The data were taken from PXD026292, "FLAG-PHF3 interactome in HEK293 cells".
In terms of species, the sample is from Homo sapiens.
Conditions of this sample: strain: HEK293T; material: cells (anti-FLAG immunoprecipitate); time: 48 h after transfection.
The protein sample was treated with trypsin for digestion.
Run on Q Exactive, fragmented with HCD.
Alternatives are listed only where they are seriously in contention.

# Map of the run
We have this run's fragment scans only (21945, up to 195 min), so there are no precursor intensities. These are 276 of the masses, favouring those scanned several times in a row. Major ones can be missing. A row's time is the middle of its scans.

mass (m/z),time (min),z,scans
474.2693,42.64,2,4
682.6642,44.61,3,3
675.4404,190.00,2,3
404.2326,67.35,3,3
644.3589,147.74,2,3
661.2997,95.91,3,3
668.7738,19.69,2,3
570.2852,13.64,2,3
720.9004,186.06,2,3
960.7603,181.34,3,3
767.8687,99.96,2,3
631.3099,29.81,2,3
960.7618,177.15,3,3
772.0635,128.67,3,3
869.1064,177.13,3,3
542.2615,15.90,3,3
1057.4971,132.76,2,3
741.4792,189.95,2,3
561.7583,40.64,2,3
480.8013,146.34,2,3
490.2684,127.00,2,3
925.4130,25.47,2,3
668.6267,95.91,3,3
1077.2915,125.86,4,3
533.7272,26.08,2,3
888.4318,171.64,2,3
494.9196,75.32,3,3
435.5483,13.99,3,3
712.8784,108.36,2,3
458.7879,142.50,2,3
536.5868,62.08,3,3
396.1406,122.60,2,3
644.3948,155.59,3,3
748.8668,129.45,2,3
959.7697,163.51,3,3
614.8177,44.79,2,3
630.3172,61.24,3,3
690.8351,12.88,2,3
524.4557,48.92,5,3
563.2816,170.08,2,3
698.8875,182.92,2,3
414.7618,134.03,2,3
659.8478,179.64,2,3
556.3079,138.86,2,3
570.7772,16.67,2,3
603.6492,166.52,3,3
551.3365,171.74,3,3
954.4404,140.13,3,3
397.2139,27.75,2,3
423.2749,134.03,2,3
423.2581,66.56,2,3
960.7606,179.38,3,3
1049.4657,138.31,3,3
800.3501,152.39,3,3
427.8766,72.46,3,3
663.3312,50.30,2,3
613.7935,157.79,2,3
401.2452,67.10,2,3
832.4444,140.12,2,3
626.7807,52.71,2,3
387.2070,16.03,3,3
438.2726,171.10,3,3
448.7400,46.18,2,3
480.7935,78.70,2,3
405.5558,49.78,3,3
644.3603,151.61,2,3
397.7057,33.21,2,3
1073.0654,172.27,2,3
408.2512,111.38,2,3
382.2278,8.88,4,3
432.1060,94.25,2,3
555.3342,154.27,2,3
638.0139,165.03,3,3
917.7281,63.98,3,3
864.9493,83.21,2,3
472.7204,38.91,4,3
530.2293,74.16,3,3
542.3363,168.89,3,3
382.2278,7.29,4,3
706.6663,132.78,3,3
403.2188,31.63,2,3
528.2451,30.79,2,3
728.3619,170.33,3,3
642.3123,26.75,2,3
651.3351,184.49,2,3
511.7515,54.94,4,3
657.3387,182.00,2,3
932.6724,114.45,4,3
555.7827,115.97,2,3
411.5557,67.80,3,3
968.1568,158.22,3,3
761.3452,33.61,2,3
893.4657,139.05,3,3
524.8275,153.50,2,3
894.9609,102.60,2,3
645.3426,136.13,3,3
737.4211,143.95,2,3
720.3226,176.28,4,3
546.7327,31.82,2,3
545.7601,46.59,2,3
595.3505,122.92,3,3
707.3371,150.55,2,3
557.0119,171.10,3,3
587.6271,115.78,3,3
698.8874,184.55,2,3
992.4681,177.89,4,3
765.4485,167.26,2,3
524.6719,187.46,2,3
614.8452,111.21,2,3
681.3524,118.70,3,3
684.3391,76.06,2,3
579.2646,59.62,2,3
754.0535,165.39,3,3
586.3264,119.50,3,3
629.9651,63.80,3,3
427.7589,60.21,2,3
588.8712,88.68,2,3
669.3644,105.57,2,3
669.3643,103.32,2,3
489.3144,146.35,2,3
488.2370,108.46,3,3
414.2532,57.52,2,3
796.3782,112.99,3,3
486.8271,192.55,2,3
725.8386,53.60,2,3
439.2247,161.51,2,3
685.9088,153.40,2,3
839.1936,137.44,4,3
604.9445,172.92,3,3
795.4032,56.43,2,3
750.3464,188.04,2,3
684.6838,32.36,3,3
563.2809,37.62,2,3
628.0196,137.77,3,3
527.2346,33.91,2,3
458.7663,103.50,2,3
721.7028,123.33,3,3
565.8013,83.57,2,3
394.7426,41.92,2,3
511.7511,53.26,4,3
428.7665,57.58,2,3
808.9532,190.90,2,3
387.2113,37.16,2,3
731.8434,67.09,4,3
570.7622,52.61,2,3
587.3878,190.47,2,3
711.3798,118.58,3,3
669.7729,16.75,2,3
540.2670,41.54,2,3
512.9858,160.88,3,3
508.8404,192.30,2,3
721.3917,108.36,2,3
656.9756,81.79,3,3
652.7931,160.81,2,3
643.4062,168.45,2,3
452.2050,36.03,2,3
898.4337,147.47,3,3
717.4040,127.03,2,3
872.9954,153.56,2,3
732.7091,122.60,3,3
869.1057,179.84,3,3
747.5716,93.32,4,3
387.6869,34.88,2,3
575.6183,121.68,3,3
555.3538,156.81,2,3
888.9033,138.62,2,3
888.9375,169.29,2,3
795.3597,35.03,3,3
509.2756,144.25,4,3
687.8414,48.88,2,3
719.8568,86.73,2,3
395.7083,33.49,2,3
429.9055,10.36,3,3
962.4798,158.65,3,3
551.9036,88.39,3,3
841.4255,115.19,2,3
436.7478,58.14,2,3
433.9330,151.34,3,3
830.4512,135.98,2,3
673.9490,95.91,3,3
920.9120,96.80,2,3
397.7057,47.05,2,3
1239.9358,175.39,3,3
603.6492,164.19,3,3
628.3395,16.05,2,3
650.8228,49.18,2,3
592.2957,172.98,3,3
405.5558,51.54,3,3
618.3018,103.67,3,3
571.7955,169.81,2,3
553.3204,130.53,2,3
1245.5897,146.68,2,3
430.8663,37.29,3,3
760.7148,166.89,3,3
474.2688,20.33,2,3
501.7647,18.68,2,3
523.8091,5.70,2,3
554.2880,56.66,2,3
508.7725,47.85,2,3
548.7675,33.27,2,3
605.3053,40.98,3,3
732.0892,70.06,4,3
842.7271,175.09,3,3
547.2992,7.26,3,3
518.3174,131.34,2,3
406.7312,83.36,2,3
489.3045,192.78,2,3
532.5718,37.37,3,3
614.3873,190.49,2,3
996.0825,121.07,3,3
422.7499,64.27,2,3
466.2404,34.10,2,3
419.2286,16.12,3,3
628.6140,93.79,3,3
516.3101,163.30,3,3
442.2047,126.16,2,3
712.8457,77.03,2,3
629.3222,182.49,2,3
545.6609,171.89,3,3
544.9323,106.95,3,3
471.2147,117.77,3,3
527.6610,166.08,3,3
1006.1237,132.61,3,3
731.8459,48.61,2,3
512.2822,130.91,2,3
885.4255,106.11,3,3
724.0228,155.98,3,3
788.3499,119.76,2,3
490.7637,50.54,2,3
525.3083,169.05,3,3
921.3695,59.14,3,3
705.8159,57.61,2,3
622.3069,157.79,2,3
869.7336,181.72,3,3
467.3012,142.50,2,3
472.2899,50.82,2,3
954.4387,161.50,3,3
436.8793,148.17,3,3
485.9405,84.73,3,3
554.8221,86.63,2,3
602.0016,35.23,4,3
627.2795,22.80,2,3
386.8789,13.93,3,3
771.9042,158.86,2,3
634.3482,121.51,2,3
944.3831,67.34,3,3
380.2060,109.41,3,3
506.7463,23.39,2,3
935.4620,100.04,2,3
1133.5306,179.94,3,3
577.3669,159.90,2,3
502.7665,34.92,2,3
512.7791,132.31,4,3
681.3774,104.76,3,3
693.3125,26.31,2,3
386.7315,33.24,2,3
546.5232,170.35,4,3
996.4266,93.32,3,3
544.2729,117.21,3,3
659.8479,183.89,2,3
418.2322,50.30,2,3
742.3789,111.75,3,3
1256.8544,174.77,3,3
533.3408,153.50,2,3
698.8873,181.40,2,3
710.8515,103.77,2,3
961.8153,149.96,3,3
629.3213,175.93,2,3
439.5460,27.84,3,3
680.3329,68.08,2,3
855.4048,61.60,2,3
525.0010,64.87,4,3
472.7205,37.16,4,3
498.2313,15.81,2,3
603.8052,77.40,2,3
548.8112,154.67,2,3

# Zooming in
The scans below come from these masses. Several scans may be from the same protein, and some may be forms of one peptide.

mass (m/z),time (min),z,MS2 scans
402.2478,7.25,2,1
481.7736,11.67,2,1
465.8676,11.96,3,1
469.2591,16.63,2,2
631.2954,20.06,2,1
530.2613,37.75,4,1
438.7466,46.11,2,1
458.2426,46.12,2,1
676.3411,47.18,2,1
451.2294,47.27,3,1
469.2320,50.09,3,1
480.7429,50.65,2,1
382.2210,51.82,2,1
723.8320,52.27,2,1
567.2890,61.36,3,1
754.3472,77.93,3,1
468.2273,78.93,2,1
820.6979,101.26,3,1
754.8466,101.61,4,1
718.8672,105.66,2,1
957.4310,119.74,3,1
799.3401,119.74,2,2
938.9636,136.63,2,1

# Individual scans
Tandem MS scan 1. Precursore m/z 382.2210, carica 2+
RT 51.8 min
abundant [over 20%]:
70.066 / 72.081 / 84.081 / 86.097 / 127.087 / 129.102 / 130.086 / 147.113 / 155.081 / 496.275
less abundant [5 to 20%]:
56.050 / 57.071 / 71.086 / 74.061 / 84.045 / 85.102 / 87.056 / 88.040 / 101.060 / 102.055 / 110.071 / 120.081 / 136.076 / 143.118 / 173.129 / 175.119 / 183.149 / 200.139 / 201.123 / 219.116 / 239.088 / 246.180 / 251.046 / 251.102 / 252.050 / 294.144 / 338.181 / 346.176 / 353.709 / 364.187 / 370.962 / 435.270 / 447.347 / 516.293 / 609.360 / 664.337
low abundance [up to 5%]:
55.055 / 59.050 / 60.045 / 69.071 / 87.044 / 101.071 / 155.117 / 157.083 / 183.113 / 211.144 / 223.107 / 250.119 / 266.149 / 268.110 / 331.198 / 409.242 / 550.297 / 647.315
Peptide call: GPLSYVK (confidence 0.99)
From: Lathosterol oxidase (SC5D, O75845)
Peak assignments:
mz,ion
72.08,immonium V
70.07,immonium P
86.10,immonium L/I
127.09,a2
155.08,b2
147.11,y1
84.08,immonium K-NH3
129.10,y1-H2O
496.28,y4
130.09,y1-NH3
136.08,immonium Y
609.36,y5
353.71,y6(2+)
246.18,y2
183.15,internal PL-CO
173.13,internal LS-CO
251.10,internal SY
201.12,internal LS
364.19,internal LSY
346.18,internal LSY-H2O
60.05,immonium S
223.11,internal SY-CO
409.24,y3
183.11,internal LS-H2O
211.14,internal PL

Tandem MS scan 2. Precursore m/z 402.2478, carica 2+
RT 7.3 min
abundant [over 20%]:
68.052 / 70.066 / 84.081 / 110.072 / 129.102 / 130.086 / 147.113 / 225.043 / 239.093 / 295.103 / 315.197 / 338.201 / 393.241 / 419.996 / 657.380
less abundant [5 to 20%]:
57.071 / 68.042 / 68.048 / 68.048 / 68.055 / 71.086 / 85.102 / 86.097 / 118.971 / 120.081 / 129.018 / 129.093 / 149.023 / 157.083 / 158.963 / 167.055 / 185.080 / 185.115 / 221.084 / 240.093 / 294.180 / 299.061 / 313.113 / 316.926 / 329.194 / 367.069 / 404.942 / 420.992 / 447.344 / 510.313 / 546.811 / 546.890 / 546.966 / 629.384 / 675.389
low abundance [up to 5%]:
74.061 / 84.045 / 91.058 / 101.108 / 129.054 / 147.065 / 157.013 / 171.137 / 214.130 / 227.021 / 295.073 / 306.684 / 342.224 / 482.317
Peptide call: GRKPAFK (confidence 0.85)
From: Transcription factor E2F7 (E2F7, Q96AV8) (or a close relative)
Peak assignments:
mz,ion
129.10,y1-H2O
84.08,immonium K-NH3
147.11,y1
130.09,y1-NH3
393.24,precursor-H2O(2+)
70.07,immonium P
657.38,b6
510.31,b5
329.19,b6(2+)
294.18,y2
629.38,a6
120.08,immonium F
101.11,immonium K
214.13,b2
342.22,b3
482.32,a5

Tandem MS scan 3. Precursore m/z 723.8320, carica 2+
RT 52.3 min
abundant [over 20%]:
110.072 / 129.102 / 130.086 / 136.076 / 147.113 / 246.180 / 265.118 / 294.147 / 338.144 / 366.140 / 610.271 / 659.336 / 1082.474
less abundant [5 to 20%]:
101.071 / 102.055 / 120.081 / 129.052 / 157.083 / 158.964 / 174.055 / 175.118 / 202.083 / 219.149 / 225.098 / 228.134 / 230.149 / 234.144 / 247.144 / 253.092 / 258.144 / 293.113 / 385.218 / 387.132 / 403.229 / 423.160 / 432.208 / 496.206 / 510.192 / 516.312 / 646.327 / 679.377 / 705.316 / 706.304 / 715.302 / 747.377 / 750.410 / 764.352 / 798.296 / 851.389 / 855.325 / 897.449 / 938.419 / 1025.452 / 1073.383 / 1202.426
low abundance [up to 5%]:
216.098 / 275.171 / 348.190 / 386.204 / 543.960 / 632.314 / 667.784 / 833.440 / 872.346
Peptide call: YEEQM[Oxidation]AYLQQK (confidence 0.99)
From: Transcription factor E2F7 (E2F7, Q96AV8)
Peak assignments:
mz,ion
136.08,immonium Y
147.11,y1
129.10,y1-H2O
265.12,a2
130.09,y1-NH3
293.11,b2
516.31,y4
101.07,immonium Q
750.41,y6
679.38,y5
102.06,immonium E
897.45,y7
258.14,y2-NH3
403.23,y3
385.22,y3-H2O
386.20,y3-NH3
275.17,y2
348.19,internal AYL

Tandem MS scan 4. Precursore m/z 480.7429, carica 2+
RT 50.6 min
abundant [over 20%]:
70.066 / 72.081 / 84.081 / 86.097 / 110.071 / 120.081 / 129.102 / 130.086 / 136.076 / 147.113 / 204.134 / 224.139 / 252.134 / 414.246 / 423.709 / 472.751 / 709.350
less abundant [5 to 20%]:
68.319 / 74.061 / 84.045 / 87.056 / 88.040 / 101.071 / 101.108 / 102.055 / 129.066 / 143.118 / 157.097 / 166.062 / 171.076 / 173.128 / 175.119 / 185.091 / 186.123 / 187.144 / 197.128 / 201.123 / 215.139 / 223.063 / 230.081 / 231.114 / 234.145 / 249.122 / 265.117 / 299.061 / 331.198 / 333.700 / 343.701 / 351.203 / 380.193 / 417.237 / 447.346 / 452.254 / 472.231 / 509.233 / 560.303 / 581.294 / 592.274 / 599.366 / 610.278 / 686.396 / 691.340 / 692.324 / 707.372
Peptide call: unidentified

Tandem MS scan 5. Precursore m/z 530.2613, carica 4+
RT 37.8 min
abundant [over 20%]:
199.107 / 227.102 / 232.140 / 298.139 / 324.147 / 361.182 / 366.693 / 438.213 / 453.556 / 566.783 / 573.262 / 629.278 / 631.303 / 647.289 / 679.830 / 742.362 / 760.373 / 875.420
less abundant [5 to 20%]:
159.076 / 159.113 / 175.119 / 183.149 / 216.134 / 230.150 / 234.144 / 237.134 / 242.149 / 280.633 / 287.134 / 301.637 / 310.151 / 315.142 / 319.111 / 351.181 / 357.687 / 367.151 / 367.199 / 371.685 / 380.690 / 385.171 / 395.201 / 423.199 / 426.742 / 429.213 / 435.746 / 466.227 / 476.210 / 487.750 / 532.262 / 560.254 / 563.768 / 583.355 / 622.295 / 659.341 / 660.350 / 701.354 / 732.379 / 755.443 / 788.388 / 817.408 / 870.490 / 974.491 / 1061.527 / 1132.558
Peptide call: GEHVHSLPEASVSSKPDEGR (confidence 0.99)
From: OTU domain-containing protein 4 (OTUD4, Q01804)
Peak assignments:
mz,ion
573.26,y5
679.83,y13(2+)
453.56,y13(3+)
566.78,y11(2+)
875.42,y8
361.18,y3
227.10,internal PE
647.29,b6
298.14,internal PEA
324.15,b6(2+)
760.37,b7
631.30,y12(2+)
199.11,internal PE-CO
742.36,b7-H2O
232.14,y2
629.28,b6-H2O
438.21,y8(2+)
287.13,y5(2+)
315.14,b6-H2O(2+)
380.69,b7(2+)
788.39,y7
423.20,b4
560.25,b5
216.13,internal SK
371.69,b7-H2O(2+)
532.26,a5
701.35,y6
385.17,internal PEAS
395.20,a4
1061.53,y10
1132.56,y11
974.49,y9
159.08,a2
175.12,y1
280.63,b5(2+)
476.21,y4
732.38,a7
237.13,internal HV
351.18,y6(2+)
487.75,y9(2+)
563.77,b11-H2O(2+)
429.21,b8(2+)

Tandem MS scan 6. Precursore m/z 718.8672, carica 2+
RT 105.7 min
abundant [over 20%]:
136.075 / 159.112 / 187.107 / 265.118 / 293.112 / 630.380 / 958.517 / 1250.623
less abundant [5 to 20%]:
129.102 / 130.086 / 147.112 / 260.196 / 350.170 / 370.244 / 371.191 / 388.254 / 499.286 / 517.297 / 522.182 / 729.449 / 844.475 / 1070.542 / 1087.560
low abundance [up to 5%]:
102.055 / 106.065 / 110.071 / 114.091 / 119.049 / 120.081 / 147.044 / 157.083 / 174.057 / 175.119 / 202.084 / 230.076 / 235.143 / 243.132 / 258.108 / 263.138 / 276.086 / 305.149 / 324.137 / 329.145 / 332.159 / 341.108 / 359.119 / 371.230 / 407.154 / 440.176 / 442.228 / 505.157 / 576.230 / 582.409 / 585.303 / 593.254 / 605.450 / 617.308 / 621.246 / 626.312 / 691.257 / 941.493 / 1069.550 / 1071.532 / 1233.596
Peptide call: SVYENDVLEQLK (confidence 0.99)
From: Regulation of nuclear pre-mRNA domain-containing protein 1A (RPRD1A, Q96P16)
Peak assignments:
mz,ion
136.08,immonium Y
159.11,a2
187.11,b2
958.52,y8
265.12,internal YE-CO
293.11,internal YE
630.38,y5
1250.62,y10
517.30,y4
1087.56,y9
729.45,y6
844.48,y7
147.11,y1
350.17,b3
388.25,y3
260.20,y2
129.10,y1-H2O
130.09,y1-NH3
522.18,internal YEND
370.24,y3-H2O
1070.54,y9-NH3
371.19,internal LEQ
499.29,y4-H2O
371.23,y3-NH3
941.49,y8-NH3
407.15,internal YEN
329.15,internal NDV
1069.55,y9-H2O
102.06,immonium E
235.14,internal VY-CO
576.23,b5-NH3
230.08,internal ND
359.12,internal END
258.11,internal EQ
243.13,internal LE
617.31,y10-NH3(2+)
332.16,b3-H2O
442.23,internal NDVL
263.14,internal VY
341.11,internal END-H2O
1233.60,y10-NH3
691.26,b6-NH3
593.25,b5

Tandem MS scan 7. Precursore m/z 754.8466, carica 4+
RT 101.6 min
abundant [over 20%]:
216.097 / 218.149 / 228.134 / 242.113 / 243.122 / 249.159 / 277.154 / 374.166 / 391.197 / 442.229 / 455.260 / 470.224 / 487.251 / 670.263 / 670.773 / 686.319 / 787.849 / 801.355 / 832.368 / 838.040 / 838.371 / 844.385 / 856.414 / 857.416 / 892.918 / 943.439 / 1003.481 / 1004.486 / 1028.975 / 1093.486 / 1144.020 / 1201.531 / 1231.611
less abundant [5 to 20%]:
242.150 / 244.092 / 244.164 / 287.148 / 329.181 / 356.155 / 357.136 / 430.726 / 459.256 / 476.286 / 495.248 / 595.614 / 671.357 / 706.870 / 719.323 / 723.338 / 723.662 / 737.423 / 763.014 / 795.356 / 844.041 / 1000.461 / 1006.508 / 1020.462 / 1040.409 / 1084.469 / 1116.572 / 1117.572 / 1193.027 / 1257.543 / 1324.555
Peptide call: ASTNIQDTEGNTPLHLAC[Methylthio]DEERVEEAK (confidence 0.99)
From: 26S proteasome non-ATPase regulatory subunit 10 (PSMD10, O75832)
Peak assignments:
mz,ion
892.92,y15(2+)
218.15,y2
1028.98,y18(2+)
1201.53,y21(2+)
787.85,y13(2+)
487.25,b5
801.36,y21(3+)
1093.49,y19(2+)
374.17,b4
844.39,y14(2+)
943.44,y16(2+)
242.11,b3-H2O
1144.02,y20(2+)
686.32,y18(3+)
470.22,b5-NH3
356.16,b4-H2O
459.26,a5
1324.56,y11
719.32,y12(2+)
430.73,y7(2+)
1020.46,y18-NH3(2+)
763.01,y20(3+)
329.18,y3-H2O
1193.03,y21-NH3(2+)
495.25,y8(2+)
357.14,b4-NH3
595.61,y15(3+)
1000.46,y17(2+)
844.04,y22(3+)
Likely also present: YLNIFGESQPNPK (2+), giving y2 244.16, b2 277.15, b3 391.20, y4 455.26, y8 856.41, y9 1003.48, y10 1116.57

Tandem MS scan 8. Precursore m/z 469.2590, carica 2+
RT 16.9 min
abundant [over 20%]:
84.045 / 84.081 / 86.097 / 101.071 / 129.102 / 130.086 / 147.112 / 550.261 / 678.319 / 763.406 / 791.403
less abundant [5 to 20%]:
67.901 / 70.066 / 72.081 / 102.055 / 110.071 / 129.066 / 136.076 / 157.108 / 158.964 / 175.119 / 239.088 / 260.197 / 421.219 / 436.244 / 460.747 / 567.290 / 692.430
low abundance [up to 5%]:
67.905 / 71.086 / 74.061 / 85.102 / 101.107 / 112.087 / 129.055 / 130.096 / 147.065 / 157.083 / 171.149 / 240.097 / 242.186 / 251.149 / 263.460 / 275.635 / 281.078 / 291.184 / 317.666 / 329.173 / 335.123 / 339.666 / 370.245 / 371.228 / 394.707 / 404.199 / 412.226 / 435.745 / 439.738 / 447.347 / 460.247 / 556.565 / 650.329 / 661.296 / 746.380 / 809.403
Peptide call: RTYEQIK (confidence 0.95)
From: Regulation of nuclear pre-mRNA domain-containing protein 1A (RPRD1A, Q96P16)
Peak assignments:
mz,ion
86.10,immonium L/I
147.11,y1
129.10,y1-H2O
678.32,b5
84.08,immonium K-NH3
130.09,y1-NH3
550.26,b4
763.41,a6
84.05,immonium E-H2O
791.40,b6
101.07,immonium Q
460.75,precursor-NH3(2+)
260.20,y2
102.06,immonium E
421.22,b3
136.08,immonium Y
371.23,y3-NH3
661.30,b5-NH3
339.67,b5(2+)
650.33,a5
101.11,immonium K
242.19,y2-H2O
112.09,immonium R-NH3
275.64,b4(2+)
370.25,y3-H2O
74.06,immonium T

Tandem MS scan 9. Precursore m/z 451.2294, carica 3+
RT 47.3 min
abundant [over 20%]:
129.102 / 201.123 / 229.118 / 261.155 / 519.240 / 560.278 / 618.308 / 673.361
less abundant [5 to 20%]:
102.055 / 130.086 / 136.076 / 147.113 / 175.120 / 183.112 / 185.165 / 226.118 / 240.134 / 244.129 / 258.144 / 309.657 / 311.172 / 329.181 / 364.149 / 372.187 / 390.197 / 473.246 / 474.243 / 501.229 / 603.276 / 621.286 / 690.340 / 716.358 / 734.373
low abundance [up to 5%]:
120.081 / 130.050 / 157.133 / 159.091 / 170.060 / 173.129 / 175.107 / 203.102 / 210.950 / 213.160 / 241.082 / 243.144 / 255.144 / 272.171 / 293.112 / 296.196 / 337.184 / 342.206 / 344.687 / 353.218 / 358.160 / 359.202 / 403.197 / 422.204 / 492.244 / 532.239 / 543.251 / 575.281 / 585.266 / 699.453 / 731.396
Peptide call: EKYEAIVEENK (confidence 0.99)
From: c-Myc-binding protein (MYCBP, Q99417)
Peak assignments:
mz,ion
618.31,y5
519.24,y4
129.10,y1-H2O
261.16,y2
501.23,y4-H2O
372.19,y3-H2O
621.29,b5
390.20,y3
136.08,immonium Y
147.11,y1
102.06,a1
364.15,internal YEA
240.13,b2-H2O
130.09,y1-NH3
716.36,b6-H2O
244.13,y2-NH3
734.37,b6
309.66,y5(2+)
258.14,b2
532.24,b4-H2O
403.20,b3-H2O
731.40,y6
492.24,internal KYEA
358.16,internal VEE
243.14,y2-H2O

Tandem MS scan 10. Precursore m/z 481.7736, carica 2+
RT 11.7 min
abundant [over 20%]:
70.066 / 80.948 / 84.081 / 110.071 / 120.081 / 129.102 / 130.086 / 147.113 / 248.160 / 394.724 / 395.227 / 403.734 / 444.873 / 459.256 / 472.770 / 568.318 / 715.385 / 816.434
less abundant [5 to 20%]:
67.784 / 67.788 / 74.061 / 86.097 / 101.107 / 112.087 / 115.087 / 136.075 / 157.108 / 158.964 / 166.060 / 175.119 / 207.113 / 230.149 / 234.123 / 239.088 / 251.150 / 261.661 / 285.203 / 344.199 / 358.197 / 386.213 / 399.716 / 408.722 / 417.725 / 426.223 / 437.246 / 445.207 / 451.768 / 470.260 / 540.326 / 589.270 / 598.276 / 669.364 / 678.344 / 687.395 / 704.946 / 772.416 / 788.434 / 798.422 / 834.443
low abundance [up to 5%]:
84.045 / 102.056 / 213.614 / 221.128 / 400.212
Peptide call: RKGPEFTK (confidence 0.98)
From: Regulation of nuclear pre-mRNA domain-containing protein 1A (RPRD1A, Q96P16)
Peak assignments:
mz,ion
129.10,y1-H2O
147.11,y1
84.08,immonium K-NH3
472.77,precursor-H2O(2+)
130.09,y1-NH3
248.16,y2
120.08,immonium F
568.32,b5
715.39,b6
70.07,immonium P
395.23,y3
816.43,b7
399.72,b7-H2O(2+)
798.42,b7-H2O
687.40,a6
230.15,y2-H2O
358.20,b6(2+)
788.43,y7-H2O
408.72,b7(2+)
678.34,y6
112.09,immonium R-NH3
285.20,b2
540.33,a5
101.11,immonium K
74.06,immonium T
102.06,immonium E
84.05,immonium E-H2O
400.21,b7-NH3(2+)

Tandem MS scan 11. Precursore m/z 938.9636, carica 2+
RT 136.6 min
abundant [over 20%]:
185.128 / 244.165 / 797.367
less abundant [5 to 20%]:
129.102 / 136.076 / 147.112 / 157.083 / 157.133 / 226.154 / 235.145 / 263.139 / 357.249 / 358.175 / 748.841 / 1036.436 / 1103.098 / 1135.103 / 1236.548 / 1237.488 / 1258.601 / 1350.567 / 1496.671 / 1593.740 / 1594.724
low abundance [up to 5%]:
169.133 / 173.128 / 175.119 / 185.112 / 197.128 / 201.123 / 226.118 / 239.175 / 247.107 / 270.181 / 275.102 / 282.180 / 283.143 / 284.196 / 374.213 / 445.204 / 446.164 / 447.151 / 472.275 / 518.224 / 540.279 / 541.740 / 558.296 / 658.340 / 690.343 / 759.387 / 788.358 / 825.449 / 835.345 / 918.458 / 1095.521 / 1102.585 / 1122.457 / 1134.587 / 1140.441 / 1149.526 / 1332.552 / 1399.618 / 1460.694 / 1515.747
Peptide call: AIVPPYSLC[Methylthio]QTGEDLPK (confidence 0.99)
From: OTU domain-containing protein 4 (OTUD4, Q01804)
Peak assignments:
mz,ion
797.37,y14(2+)
244.17,y2
185.13,b2
1593.74,y14
157.13,a2
1496.67,y13
748.84,y13(2+)
136.08,immonium Y
357.25,y3
226.15,y2-H2O
129.10,y1-H2O
1236.55,y11
1258.60,b12-H2O
358.18,internal PPY
1036.44,y9
147.11,y1
284.20,b3
788.36,y14-H2O(2+)
201.12,internal SL
1399.62,y12
169.13,internal VP-CO
472.28,y4
197.13,internal VP
1149.53,y10
173.13,internal SL-CO
658.34,y6
759.39,y7

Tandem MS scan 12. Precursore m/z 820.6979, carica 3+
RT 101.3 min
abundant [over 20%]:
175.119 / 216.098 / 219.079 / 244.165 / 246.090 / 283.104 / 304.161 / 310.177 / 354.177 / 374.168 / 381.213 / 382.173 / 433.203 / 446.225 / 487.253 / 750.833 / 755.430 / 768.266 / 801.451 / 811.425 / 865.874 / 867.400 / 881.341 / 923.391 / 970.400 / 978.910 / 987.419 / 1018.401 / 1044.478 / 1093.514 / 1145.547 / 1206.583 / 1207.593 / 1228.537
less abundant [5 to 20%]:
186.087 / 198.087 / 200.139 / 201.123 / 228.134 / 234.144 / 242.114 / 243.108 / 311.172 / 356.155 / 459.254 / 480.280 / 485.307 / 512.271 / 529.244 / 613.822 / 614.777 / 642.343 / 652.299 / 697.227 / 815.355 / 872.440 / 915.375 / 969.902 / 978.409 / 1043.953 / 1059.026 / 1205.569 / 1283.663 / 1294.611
Against scan 7, the neutral mass is about 556.29 Da lighter. The peaks in common include that scan's b4 and b5. Shifted by that mass, divided by the ion's charge: scan 7's y11 to 768.27 (y6 here), y15(2+) to 614.78 (y10(2+) here), y18(2+) to 750.83 (y13(2+) here), y19(2+) to 815.36 (y14(2+) here), y20(2+) to 865.87 (y15(2+) here).
Peptide call: ASTNIQDTEGNTPLHLAC[Methylthio]DEER (confidence 0.99)
From: 26S proteasome non-ATPase regulatory subunit 10 (PSMD10, O75832)
Peak assignments:
mz,ion
978.91,y17-NH3(2+)
1228.54,y10
923.39,y16(2+)
987.42,y17(2+)
768.27,y6
865.87,y15(2+)
881.34,y7
304.16,y2
487.25,b5
433.20,y3
750.83,y13(2+)
175.12,y1
374.17,b4
1018.40,y8
978.41,y17-H2O(2+)
1043.95,y18(2+)
356.16,b4-H2O
242.11,b3-H2O
815.36,y14(2+)
459.25,a5
614.78,y10(2+)
697.23,y5

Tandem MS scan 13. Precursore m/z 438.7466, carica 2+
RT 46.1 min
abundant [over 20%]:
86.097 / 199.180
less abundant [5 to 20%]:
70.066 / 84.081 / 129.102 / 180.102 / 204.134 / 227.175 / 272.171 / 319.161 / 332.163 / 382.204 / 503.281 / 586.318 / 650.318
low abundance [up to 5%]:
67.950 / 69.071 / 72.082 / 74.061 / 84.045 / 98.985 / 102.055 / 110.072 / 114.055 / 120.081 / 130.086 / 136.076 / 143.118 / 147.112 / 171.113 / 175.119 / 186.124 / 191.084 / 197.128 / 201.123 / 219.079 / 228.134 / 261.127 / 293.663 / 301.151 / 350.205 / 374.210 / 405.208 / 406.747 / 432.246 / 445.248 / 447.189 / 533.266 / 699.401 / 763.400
Peptide call: ILM[Oxidation]AIN[Deamidated]GK (confidence 0.99)
From: Membrane-associated progesterone receptor component 1 (PGRMC1, O00264)
Peak assignments:
mz,ion
86.10,immonium L/I
199.18,a2
319.16,y3
204.13,y2
650.32,y6
227.18,b2
503.28,y5
129.10,y1-H2O
382.20,y7(2+)
586.32,y6-CH4SO
84.08,immonium K-NH3
332.16,internal LM[Oxidation]A
432.25,y4
147.11,y1
219.08,internal M[Oxidation]A
350.21,y7-CH4SO(2+)
763.40,y7
447.19,internal M[Oxidation]AIN[Deamidated]
130.09,y1-NH3
186.12,y2-H2O
261.13,internal LM[Oxidation]
301.15,y3-H2O
374.21,b3
406.75,precursor-CH4SO(2+)
699.40,y7-CH4SO
445.25,b4
191.08,internal M[Oxidation]A-CO

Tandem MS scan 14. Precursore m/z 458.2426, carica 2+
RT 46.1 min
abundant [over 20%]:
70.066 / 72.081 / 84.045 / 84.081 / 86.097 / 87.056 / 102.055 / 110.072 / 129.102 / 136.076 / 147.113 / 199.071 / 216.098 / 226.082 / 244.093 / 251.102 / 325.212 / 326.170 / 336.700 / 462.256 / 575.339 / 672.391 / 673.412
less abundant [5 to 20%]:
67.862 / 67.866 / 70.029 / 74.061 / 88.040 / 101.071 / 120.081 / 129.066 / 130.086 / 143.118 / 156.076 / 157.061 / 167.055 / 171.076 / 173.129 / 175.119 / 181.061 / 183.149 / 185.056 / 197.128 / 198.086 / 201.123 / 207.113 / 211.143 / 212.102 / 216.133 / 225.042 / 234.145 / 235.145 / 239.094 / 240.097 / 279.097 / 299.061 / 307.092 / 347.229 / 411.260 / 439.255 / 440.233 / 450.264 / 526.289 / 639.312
Peptide call: NEPIDLSK (confidence 0.99)
From: Transcription factor E2F7 (E2F7, Q96AV8)
Peak assignments:
mz,ion
216.10,a2
672.39,y6
129.10,y1-H2O
86.10,immonium L/I
70.07,immonium P
336.70,y6(2+)
102.06,immonium E
226.08,b2-H2O
87.06,a1
244.09,b2
462.26,y4
326.17,internal PID
84.08,immonium K-NH3
147.11,y1
84.05,immonium E-H2O
575.34,y5
88.04,immonium D
234.15,y2
347.23,y3
183.15,internal PI-CO
439.26,internal PIDL
130.09,y1-NH3
211.14,internal PI
201.12,internal LS
526.29,internal PIDLS
173.13,internal LS-CO
216.13,y2-H2O

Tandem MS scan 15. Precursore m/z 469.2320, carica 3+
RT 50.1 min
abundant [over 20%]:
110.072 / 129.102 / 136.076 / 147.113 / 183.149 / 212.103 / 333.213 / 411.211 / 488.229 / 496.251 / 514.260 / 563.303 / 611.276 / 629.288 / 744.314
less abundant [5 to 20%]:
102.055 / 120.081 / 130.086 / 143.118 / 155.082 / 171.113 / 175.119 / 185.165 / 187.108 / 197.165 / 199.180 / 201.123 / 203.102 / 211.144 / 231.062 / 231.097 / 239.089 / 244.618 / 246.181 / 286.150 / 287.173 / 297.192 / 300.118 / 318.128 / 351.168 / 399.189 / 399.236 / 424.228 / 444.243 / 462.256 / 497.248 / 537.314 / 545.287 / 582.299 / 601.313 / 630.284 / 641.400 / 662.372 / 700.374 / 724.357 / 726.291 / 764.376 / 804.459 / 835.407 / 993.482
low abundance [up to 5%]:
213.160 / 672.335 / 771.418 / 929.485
Peptide call: RELDDDVTESVK (confidence 0.99)
From: Sodium-dependent neutral amino acid transporter B(0)AT2 (SLC6A15, Q9H2J7)
Peak assignments:
mz,ion
744.31,b6
129.10,y1-H2O
563.30,y5
611.28,b5-H2O
147.11,y1
629.29,b5
496.25,b4-H2O
333.21,y3
514.26,b4
130.09,y1-NH3
187.11,internal SV
399.24,b3
462.26,y4
662.37,y6
286.15,b2
231.10,internal TE
300.12,internal TES-H2O
102.06,immonium E
318.13,internal TES
246.18,y2
201.12,internal VT
231.06,internal DD
630.28,b11(2+)
444.24,y4-H2O
545.29,y5-H2O
203.10,internal TE-CO

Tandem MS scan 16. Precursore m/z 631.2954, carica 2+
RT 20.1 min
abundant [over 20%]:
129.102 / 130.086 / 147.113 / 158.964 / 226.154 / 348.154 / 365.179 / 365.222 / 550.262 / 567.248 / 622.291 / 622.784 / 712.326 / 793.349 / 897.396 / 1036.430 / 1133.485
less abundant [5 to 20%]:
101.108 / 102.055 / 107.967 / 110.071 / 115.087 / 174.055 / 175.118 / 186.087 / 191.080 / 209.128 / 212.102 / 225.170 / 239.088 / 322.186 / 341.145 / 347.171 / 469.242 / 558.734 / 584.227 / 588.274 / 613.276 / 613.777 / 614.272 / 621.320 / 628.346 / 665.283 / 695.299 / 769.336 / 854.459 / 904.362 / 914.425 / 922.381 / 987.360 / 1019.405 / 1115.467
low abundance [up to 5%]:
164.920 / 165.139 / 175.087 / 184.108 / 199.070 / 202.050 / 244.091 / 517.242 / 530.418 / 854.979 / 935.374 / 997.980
Peptide call: KPNEGADGQW[Dioxidation]K (confidence 0.90)
From: SERPINE1 mRNA-binding protein 1 (SERBP1, Q8NC51)
Peak assignments:
mz,ion
129.10,y1-H2O
622.78,precursor-NH3(2+)
622.29,precursor-H2O(2+)
550.26,y4
147.11,y1
1133.49,y10
1036.43,y9
226.15,b2
567.25,y10(2+)
712.33,b7
793.35,y7
348.15,y2-NH3
130.09,y1-NH3
897.40,b9
365.18,y2
101.11,a1
922.38,y8
904.36,y8-H2O
212.10,internal PN
209.13,b2-NH3
347.17,y2-H2O
1019.41,y9-NH3
322.19,b3-H2O
558.73,y10-NH3(2+)
102.06,immonium E
341.15,internal PNE
665.28,y5
469.24,b4
769.34,b8
695.30,b7-NH3
584.23,internal PNEGAD
1115.47,b10
186.09,internal GQ
244.09,internal NE
184.11,internal PN-CO

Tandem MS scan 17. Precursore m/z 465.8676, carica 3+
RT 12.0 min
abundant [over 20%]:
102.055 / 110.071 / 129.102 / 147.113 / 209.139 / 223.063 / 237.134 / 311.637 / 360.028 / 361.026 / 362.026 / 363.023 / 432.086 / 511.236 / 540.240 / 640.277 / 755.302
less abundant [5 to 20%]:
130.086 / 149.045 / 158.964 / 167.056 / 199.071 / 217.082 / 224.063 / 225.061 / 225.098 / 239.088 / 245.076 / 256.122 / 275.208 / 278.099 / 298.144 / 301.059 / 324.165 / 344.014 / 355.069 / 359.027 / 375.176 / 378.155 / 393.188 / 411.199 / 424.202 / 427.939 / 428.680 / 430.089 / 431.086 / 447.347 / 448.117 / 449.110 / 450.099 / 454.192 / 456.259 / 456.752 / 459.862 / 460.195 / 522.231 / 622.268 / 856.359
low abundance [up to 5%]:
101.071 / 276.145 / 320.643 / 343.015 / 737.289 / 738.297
Peptide call: HVSSETDESC[Methylthio]KK (confidence 0.99)
From: Regulation of nuclear pre-mRNA domain-containing protein 1A (RPRD1A, Q96P16)
Peak assignments:
mz,ion
129.10,y1-H2O
110.07,immonium H
237.13,b2
102.06,immonium E
540.24,b5
209.14,a2
755.30,y6
511.24,y4
147.11,y1
640.28,y5
311.64,y5-H2O(2+)
411.20,b4
393.19,b4-H2O
130.09,y1-NH3
522.23,b5-H2O
622.27,y5-H2O
856.36,y7
275.21,y2
460.20,precursor-NH3(3+)
428.68,y7(2+)
256.12,y4(2+)
459.86,precursor-H2O(3+)
378.16,y6(2+)
324.17,b3
424.20,y3
320.64,y5(2+)
738.30,b7-H2O
737.29,y6-H2O

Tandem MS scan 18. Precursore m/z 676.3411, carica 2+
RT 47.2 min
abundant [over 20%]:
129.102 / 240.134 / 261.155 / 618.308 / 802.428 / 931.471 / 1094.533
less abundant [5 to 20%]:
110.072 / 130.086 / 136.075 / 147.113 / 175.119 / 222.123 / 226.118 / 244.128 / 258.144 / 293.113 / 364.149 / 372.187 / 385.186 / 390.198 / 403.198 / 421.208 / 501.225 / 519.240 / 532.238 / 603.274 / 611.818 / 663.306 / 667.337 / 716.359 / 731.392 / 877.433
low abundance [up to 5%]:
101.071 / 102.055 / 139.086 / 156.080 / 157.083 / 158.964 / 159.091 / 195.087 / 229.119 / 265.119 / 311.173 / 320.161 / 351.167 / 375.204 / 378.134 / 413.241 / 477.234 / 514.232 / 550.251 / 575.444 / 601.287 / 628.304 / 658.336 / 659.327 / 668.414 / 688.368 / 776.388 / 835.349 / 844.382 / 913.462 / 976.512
The same neutral mass as scan 9, at another charge and at about the same time. Shared peaks include that scan's b2, y1, y2, y3, y4, y5 and y6.
Peptide call: EKYEAIVEENK (confidence 0.99)
From: c-Myc-binding protein (MYCBP, Q99417)
Peak assignments:
mz,ion
129.10,y1-H2O
240.13,b2-H2O
1094.53,y9
618.31,y5
802.43,y7
931.47,y8
261.16,y2
731.39,y6
421.21,b3
519.24,y4
667.34,precursor-H2O(2+)
147.11,y1
403.20,b3-H2O
136.08,immonium Y
258.14,b2
390.20,y3
611.82,y10(2+)
364.15,internal YEA
372.19,y3-H2O
130.09,y1-NH3
603.27,b5-H2O
532.24,b4-H2O
244.13,y2-NH3
293.11,internal YE
716.36,b6-H2O
501.23,y4-H2O
102.06,a1
229.12,internal VE
913.46,y8-H2O
477.23,internal YEAI
550.25,b4
601.29,y5-NH3
413.24,internal EAIV
265.12,internal YE-CO

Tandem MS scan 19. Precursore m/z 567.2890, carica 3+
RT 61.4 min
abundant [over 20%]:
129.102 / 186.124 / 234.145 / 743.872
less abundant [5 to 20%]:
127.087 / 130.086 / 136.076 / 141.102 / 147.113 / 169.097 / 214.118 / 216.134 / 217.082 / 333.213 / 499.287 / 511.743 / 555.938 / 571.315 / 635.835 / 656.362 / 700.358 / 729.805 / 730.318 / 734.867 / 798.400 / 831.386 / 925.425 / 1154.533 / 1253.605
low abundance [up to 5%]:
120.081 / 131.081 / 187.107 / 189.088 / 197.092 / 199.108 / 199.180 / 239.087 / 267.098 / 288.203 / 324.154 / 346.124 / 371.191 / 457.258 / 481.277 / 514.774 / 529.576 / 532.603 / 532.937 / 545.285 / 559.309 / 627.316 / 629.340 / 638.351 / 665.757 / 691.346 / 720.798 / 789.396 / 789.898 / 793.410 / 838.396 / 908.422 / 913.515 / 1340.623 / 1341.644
Peptide call: NVSEELDRTPPEVSK (confidence 0.99)
From: Splicing factor 3B subunit 3 (SF3B3, Q15393)
Peak assignments:
mz,ion
186.12,a2
743.87,y13(2+)
129.10,y1-H2O
234.15,y2
214.12,b2
169.10,internal VS-H2O
147.11,y1
635.84,y11(2+)
333.21,y3
700.36,y12(2+)
656.36,y6
130.09,y1-NH3
734.87,y13-H2O(2+)
217.08,internal SE
216.13,y2-H2O
571.32,y10(2+)
457.26,y8(2+)
559.31,y5
793.41,y14(2+)
189.09,internal SE-CO
187.11,internal VS
514.77,y9(2+)
346.12,internal SEE
691.35,y12-H2O(2+)
638.35,y6-H2O
913.52,y8
627.32,y11-NH3(2+)
197.09,b2-NH3
324.15,internal PPE
199.11,internal TP

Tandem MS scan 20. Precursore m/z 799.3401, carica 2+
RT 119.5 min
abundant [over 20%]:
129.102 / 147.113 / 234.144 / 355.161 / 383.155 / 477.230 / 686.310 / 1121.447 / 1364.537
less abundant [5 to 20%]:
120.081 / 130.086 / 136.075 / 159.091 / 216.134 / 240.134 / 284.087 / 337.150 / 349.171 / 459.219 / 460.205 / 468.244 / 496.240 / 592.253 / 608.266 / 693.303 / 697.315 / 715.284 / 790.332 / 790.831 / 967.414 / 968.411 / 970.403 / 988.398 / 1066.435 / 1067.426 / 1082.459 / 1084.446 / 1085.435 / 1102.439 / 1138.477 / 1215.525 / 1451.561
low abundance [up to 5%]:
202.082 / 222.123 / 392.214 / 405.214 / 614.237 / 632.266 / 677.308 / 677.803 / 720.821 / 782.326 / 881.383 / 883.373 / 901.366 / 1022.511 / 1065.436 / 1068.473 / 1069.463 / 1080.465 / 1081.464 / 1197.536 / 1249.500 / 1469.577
Peptide call: no reliable match

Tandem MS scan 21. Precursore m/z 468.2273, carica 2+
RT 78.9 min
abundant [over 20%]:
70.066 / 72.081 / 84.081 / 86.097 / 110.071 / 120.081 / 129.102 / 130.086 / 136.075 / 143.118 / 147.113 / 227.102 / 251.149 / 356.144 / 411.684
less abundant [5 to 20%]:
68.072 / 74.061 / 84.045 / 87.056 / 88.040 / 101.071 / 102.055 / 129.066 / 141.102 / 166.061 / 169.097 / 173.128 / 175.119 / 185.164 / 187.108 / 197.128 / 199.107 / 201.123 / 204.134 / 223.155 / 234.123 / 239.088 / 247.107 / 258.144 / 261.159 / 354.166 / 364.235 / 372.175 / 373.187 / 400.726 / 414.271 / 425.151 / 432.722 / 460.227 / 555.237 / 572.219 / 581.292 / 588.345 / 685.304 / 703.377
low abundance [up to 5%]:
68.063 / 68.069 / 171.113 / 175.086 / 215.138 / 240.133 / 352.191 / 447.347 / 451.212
Peptide call: LHLFC[Methylthio]EK (confidence 0.99)
From: E3 ubiquitin-protein ligase TRIM21 (TRIM21, P19474)
Peak assignments:
mz,ion
86.10,immonium L/I
129.10,y1-H2O
84.08,immonium K-NH3
251.15,b2
147.11,y1
110.07,immonium H
120.08,immonium F
411.68,y6(2+)
130.09,y1-NH3
102.06,immonium E
84.05,immonium E-H2O
685.30,y5
223.16,a2
572.22,y4
364.24,b3
425.15,y3
258.14,y2-H2O

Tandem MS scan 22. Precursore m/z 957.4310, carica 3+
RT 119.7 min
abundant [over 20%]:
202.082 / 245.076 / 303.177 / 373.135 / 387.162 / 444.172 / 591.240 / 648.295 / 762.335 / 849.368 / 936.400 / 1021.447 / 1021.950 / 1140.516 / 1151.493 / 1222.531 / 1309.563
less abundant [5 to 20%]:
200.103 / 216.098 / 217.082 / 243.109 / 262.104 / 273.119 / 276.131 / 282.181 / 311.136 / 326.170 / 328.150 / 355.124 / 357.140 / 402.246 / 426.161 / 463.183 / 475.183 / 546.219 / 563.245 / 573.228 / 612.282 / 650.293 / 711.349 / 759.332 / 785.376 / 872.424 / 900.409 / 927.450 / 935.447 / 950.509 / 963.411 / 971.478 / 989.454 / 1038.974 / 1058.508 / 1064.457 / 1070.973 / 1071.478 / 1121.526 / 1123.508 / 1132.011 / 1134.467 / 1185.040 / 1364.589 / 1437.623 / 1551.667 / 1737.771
Peptide call: DEQAFPALSSSSVNQSASQSSNPC[Methylthio]VQR (confidence 0.99)
From: OTU domain-containing protein 4 (OTUD4, Q01804)
Peak assignments:
mz,ion
648.30,y5
444.17,b4
373.14,b3
936.40,y8
1151.49,y10
1309.56,y12
591.24,b5
303.18,y2
849.37,y7
245.08,b2
1222.53,y11
762.34,y6
1140.52,y22(2+)
202.08,internal SN
1551.67,y14
1064.46,y9
217.08,a2
1132.01,y22-NH3(2+)
563.25,a5
426.16,b4-H2O
573.23,b5-H2O
200.10,internal QA
1437.62,y13
1737.77,y16
282.18,internal PAL
1134.47,y10-NH3
402.25,y3
355.12,b3-H2O
759.33,b7
216.10,internal QS
243.11,internal NQ
262.10,internal SSS

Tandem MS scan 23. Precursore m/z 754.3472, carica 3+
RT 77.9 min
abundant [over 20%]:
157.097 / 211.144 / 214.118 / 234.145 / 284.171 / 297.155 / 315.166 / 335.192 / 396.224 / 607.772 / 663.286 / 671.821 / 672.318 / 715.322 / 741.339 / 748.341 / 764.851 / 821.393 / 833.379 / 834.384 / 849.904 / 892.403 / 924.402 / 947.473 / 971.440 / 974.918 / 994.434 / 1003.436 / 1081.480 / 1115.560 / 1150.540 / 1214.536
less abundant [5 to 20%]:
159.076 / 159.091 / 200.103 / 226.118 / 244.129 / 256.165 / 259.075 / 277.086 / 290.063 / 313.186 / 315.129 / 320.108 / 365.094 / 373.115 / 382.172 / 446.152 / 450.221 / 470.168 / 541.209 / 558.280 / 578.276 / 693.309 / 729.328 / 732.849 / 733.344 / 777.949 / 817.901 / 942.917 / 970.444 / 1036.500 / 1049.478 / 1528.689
Peptide call: VGVGTC[Methylthio]GIADKPM[Oxidation]TQYQDTSK (confidence 0.99)
From: Survival of motor neuron-related-splicing factor 30 (SMNDC1, O75940)
Peak assignments:
mz,ion
1003.44,y18(2+)
1214.54,y10
764.85,y13(2+)
849.90,y15(2+)
157.10,b2
924.40,y16(2+)
1150.54,y10-CH4SO
335.19,y3
971.44,y18-CH4SO(2+)
833.38,b16-H2O(2+)
892.40,y16-CH4SO(2+)
974.92,y17(2+)
234.15,y2
994.43,y18-H2O(2+)
607.77,y10(2+)
821.39,y14(2+)
315.17,internal ADK
715.32,b8-H2O
741.34,y6
1081.48,y20(2+)
396.22,b5-H2O
748.34,precursor-H2O(3+)
672.32,y11(2+)+i
671.82,y11(2+)
214.12,internal GVG
729.33,y12(2+)
970.44,y8
817.90,y15-CH4SO(2+)
256.17,b3
578.28,y5
244.13,internal DK
450.22,y4
733.34,b8
159.09,y3-H2O(2+)
732.85,y13-CH4SO(2+)
1049.48,y20-CH4SO(2+)
159.08,internal GT
1528.69,y13
365.09,internal GTC[Methylthio]G
320.11,internal C[Methylthio]GI
313.19,b4

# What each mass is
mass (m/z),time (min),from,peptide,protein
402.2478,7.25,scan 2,GRKPAFK,E2F7 (or a close relative)
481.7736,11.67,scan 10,RKGPEFTK,RPRD1A
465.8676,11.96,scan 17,HVSSETDESC[Methylthio]KK,RPRD1A
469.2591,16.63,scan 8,RTYEQIK,RPRD1A
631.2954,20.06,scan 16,KPNEGADGQW[Dioxidation]K,SERBP1
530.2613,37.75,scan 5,GEHVHSLPEASVSSKPDEGR,OTUD4
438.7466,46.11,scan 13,ILM[Oxidation]AIN[Deamidated]GK,PGRMC1
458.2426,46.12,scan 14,NEPIDLSK,E2F7
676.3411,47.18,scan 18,EKYEAIVEENK,MYCBP
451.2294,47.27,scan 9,EKYEAIVEENK,MYCBP
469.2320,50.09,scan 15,RELDDDVTESVK,SLC6A15
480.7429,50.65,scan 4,unassigned,-
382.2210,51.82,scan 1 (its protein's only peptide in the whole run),GPLSYVK,SC5D (rests on one peptide)
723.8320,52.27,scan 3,YEEQM[Oxidation]AYLQQK,E2F7
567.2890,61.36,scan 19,NVSEELDRTPPEVSK,SF3B3
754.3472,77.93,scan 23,VGVGTC[Methylthio]GIADKPM[Oxidation]TQYQDTSK,SMNDC1
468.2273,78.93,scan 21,LHLFC[Methylthio]EK,TRIM21
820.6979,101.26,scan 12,ASTNIQDTEGNTPLHLAC[Methylthio]DEER,PSMD10
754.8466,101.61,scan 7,ASTNIQDTEGNTPLHLAC[Methylthio]DEERVEEAK,PSMD10
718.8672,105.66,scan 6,SVYENDVLEQLK,RPRD1A
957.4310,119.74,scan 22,DEQAFPALSSSSVNQSASQSSNPC[Methylthio]VQR,OTUD4
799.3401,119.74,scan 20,unassigned,-
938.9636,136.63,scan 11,AIVPPYSLC[Methylthio]QTGEDLPK,OTUD4

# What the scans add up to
- Scans 2, 3 and 14: 3 peptides of Transcription factor E2F7 (E2F7, Q96AV8). These scans cover residues 49-56, 231-241 and 358-364 of its 911 residues. 1 of the peptides could also come from a close relative.
- Scans 5, 11 and 22: 3 peptides of OTU domain-containing protein 4 (OTUD4, Q01804). These scans cover residues 466-492, 678-694 and 917-936 of its 1114 residues.
- Scans 6, 8, 10 and 17: 4 peptides of Regulation of nuclear pre-mRNA domain-containing protein 1A (RPRD1A, Q96P16). These scans cover residues 72-79, 91-102, 115-126 and 138-144 of its 312 residues.
- Scans 7 and 12: 2 peptides of 26S proteasome non-ATPase regulatory subunit 10 (PSMD10, O75832). These scans cover residues 163-189 of its 226 residues.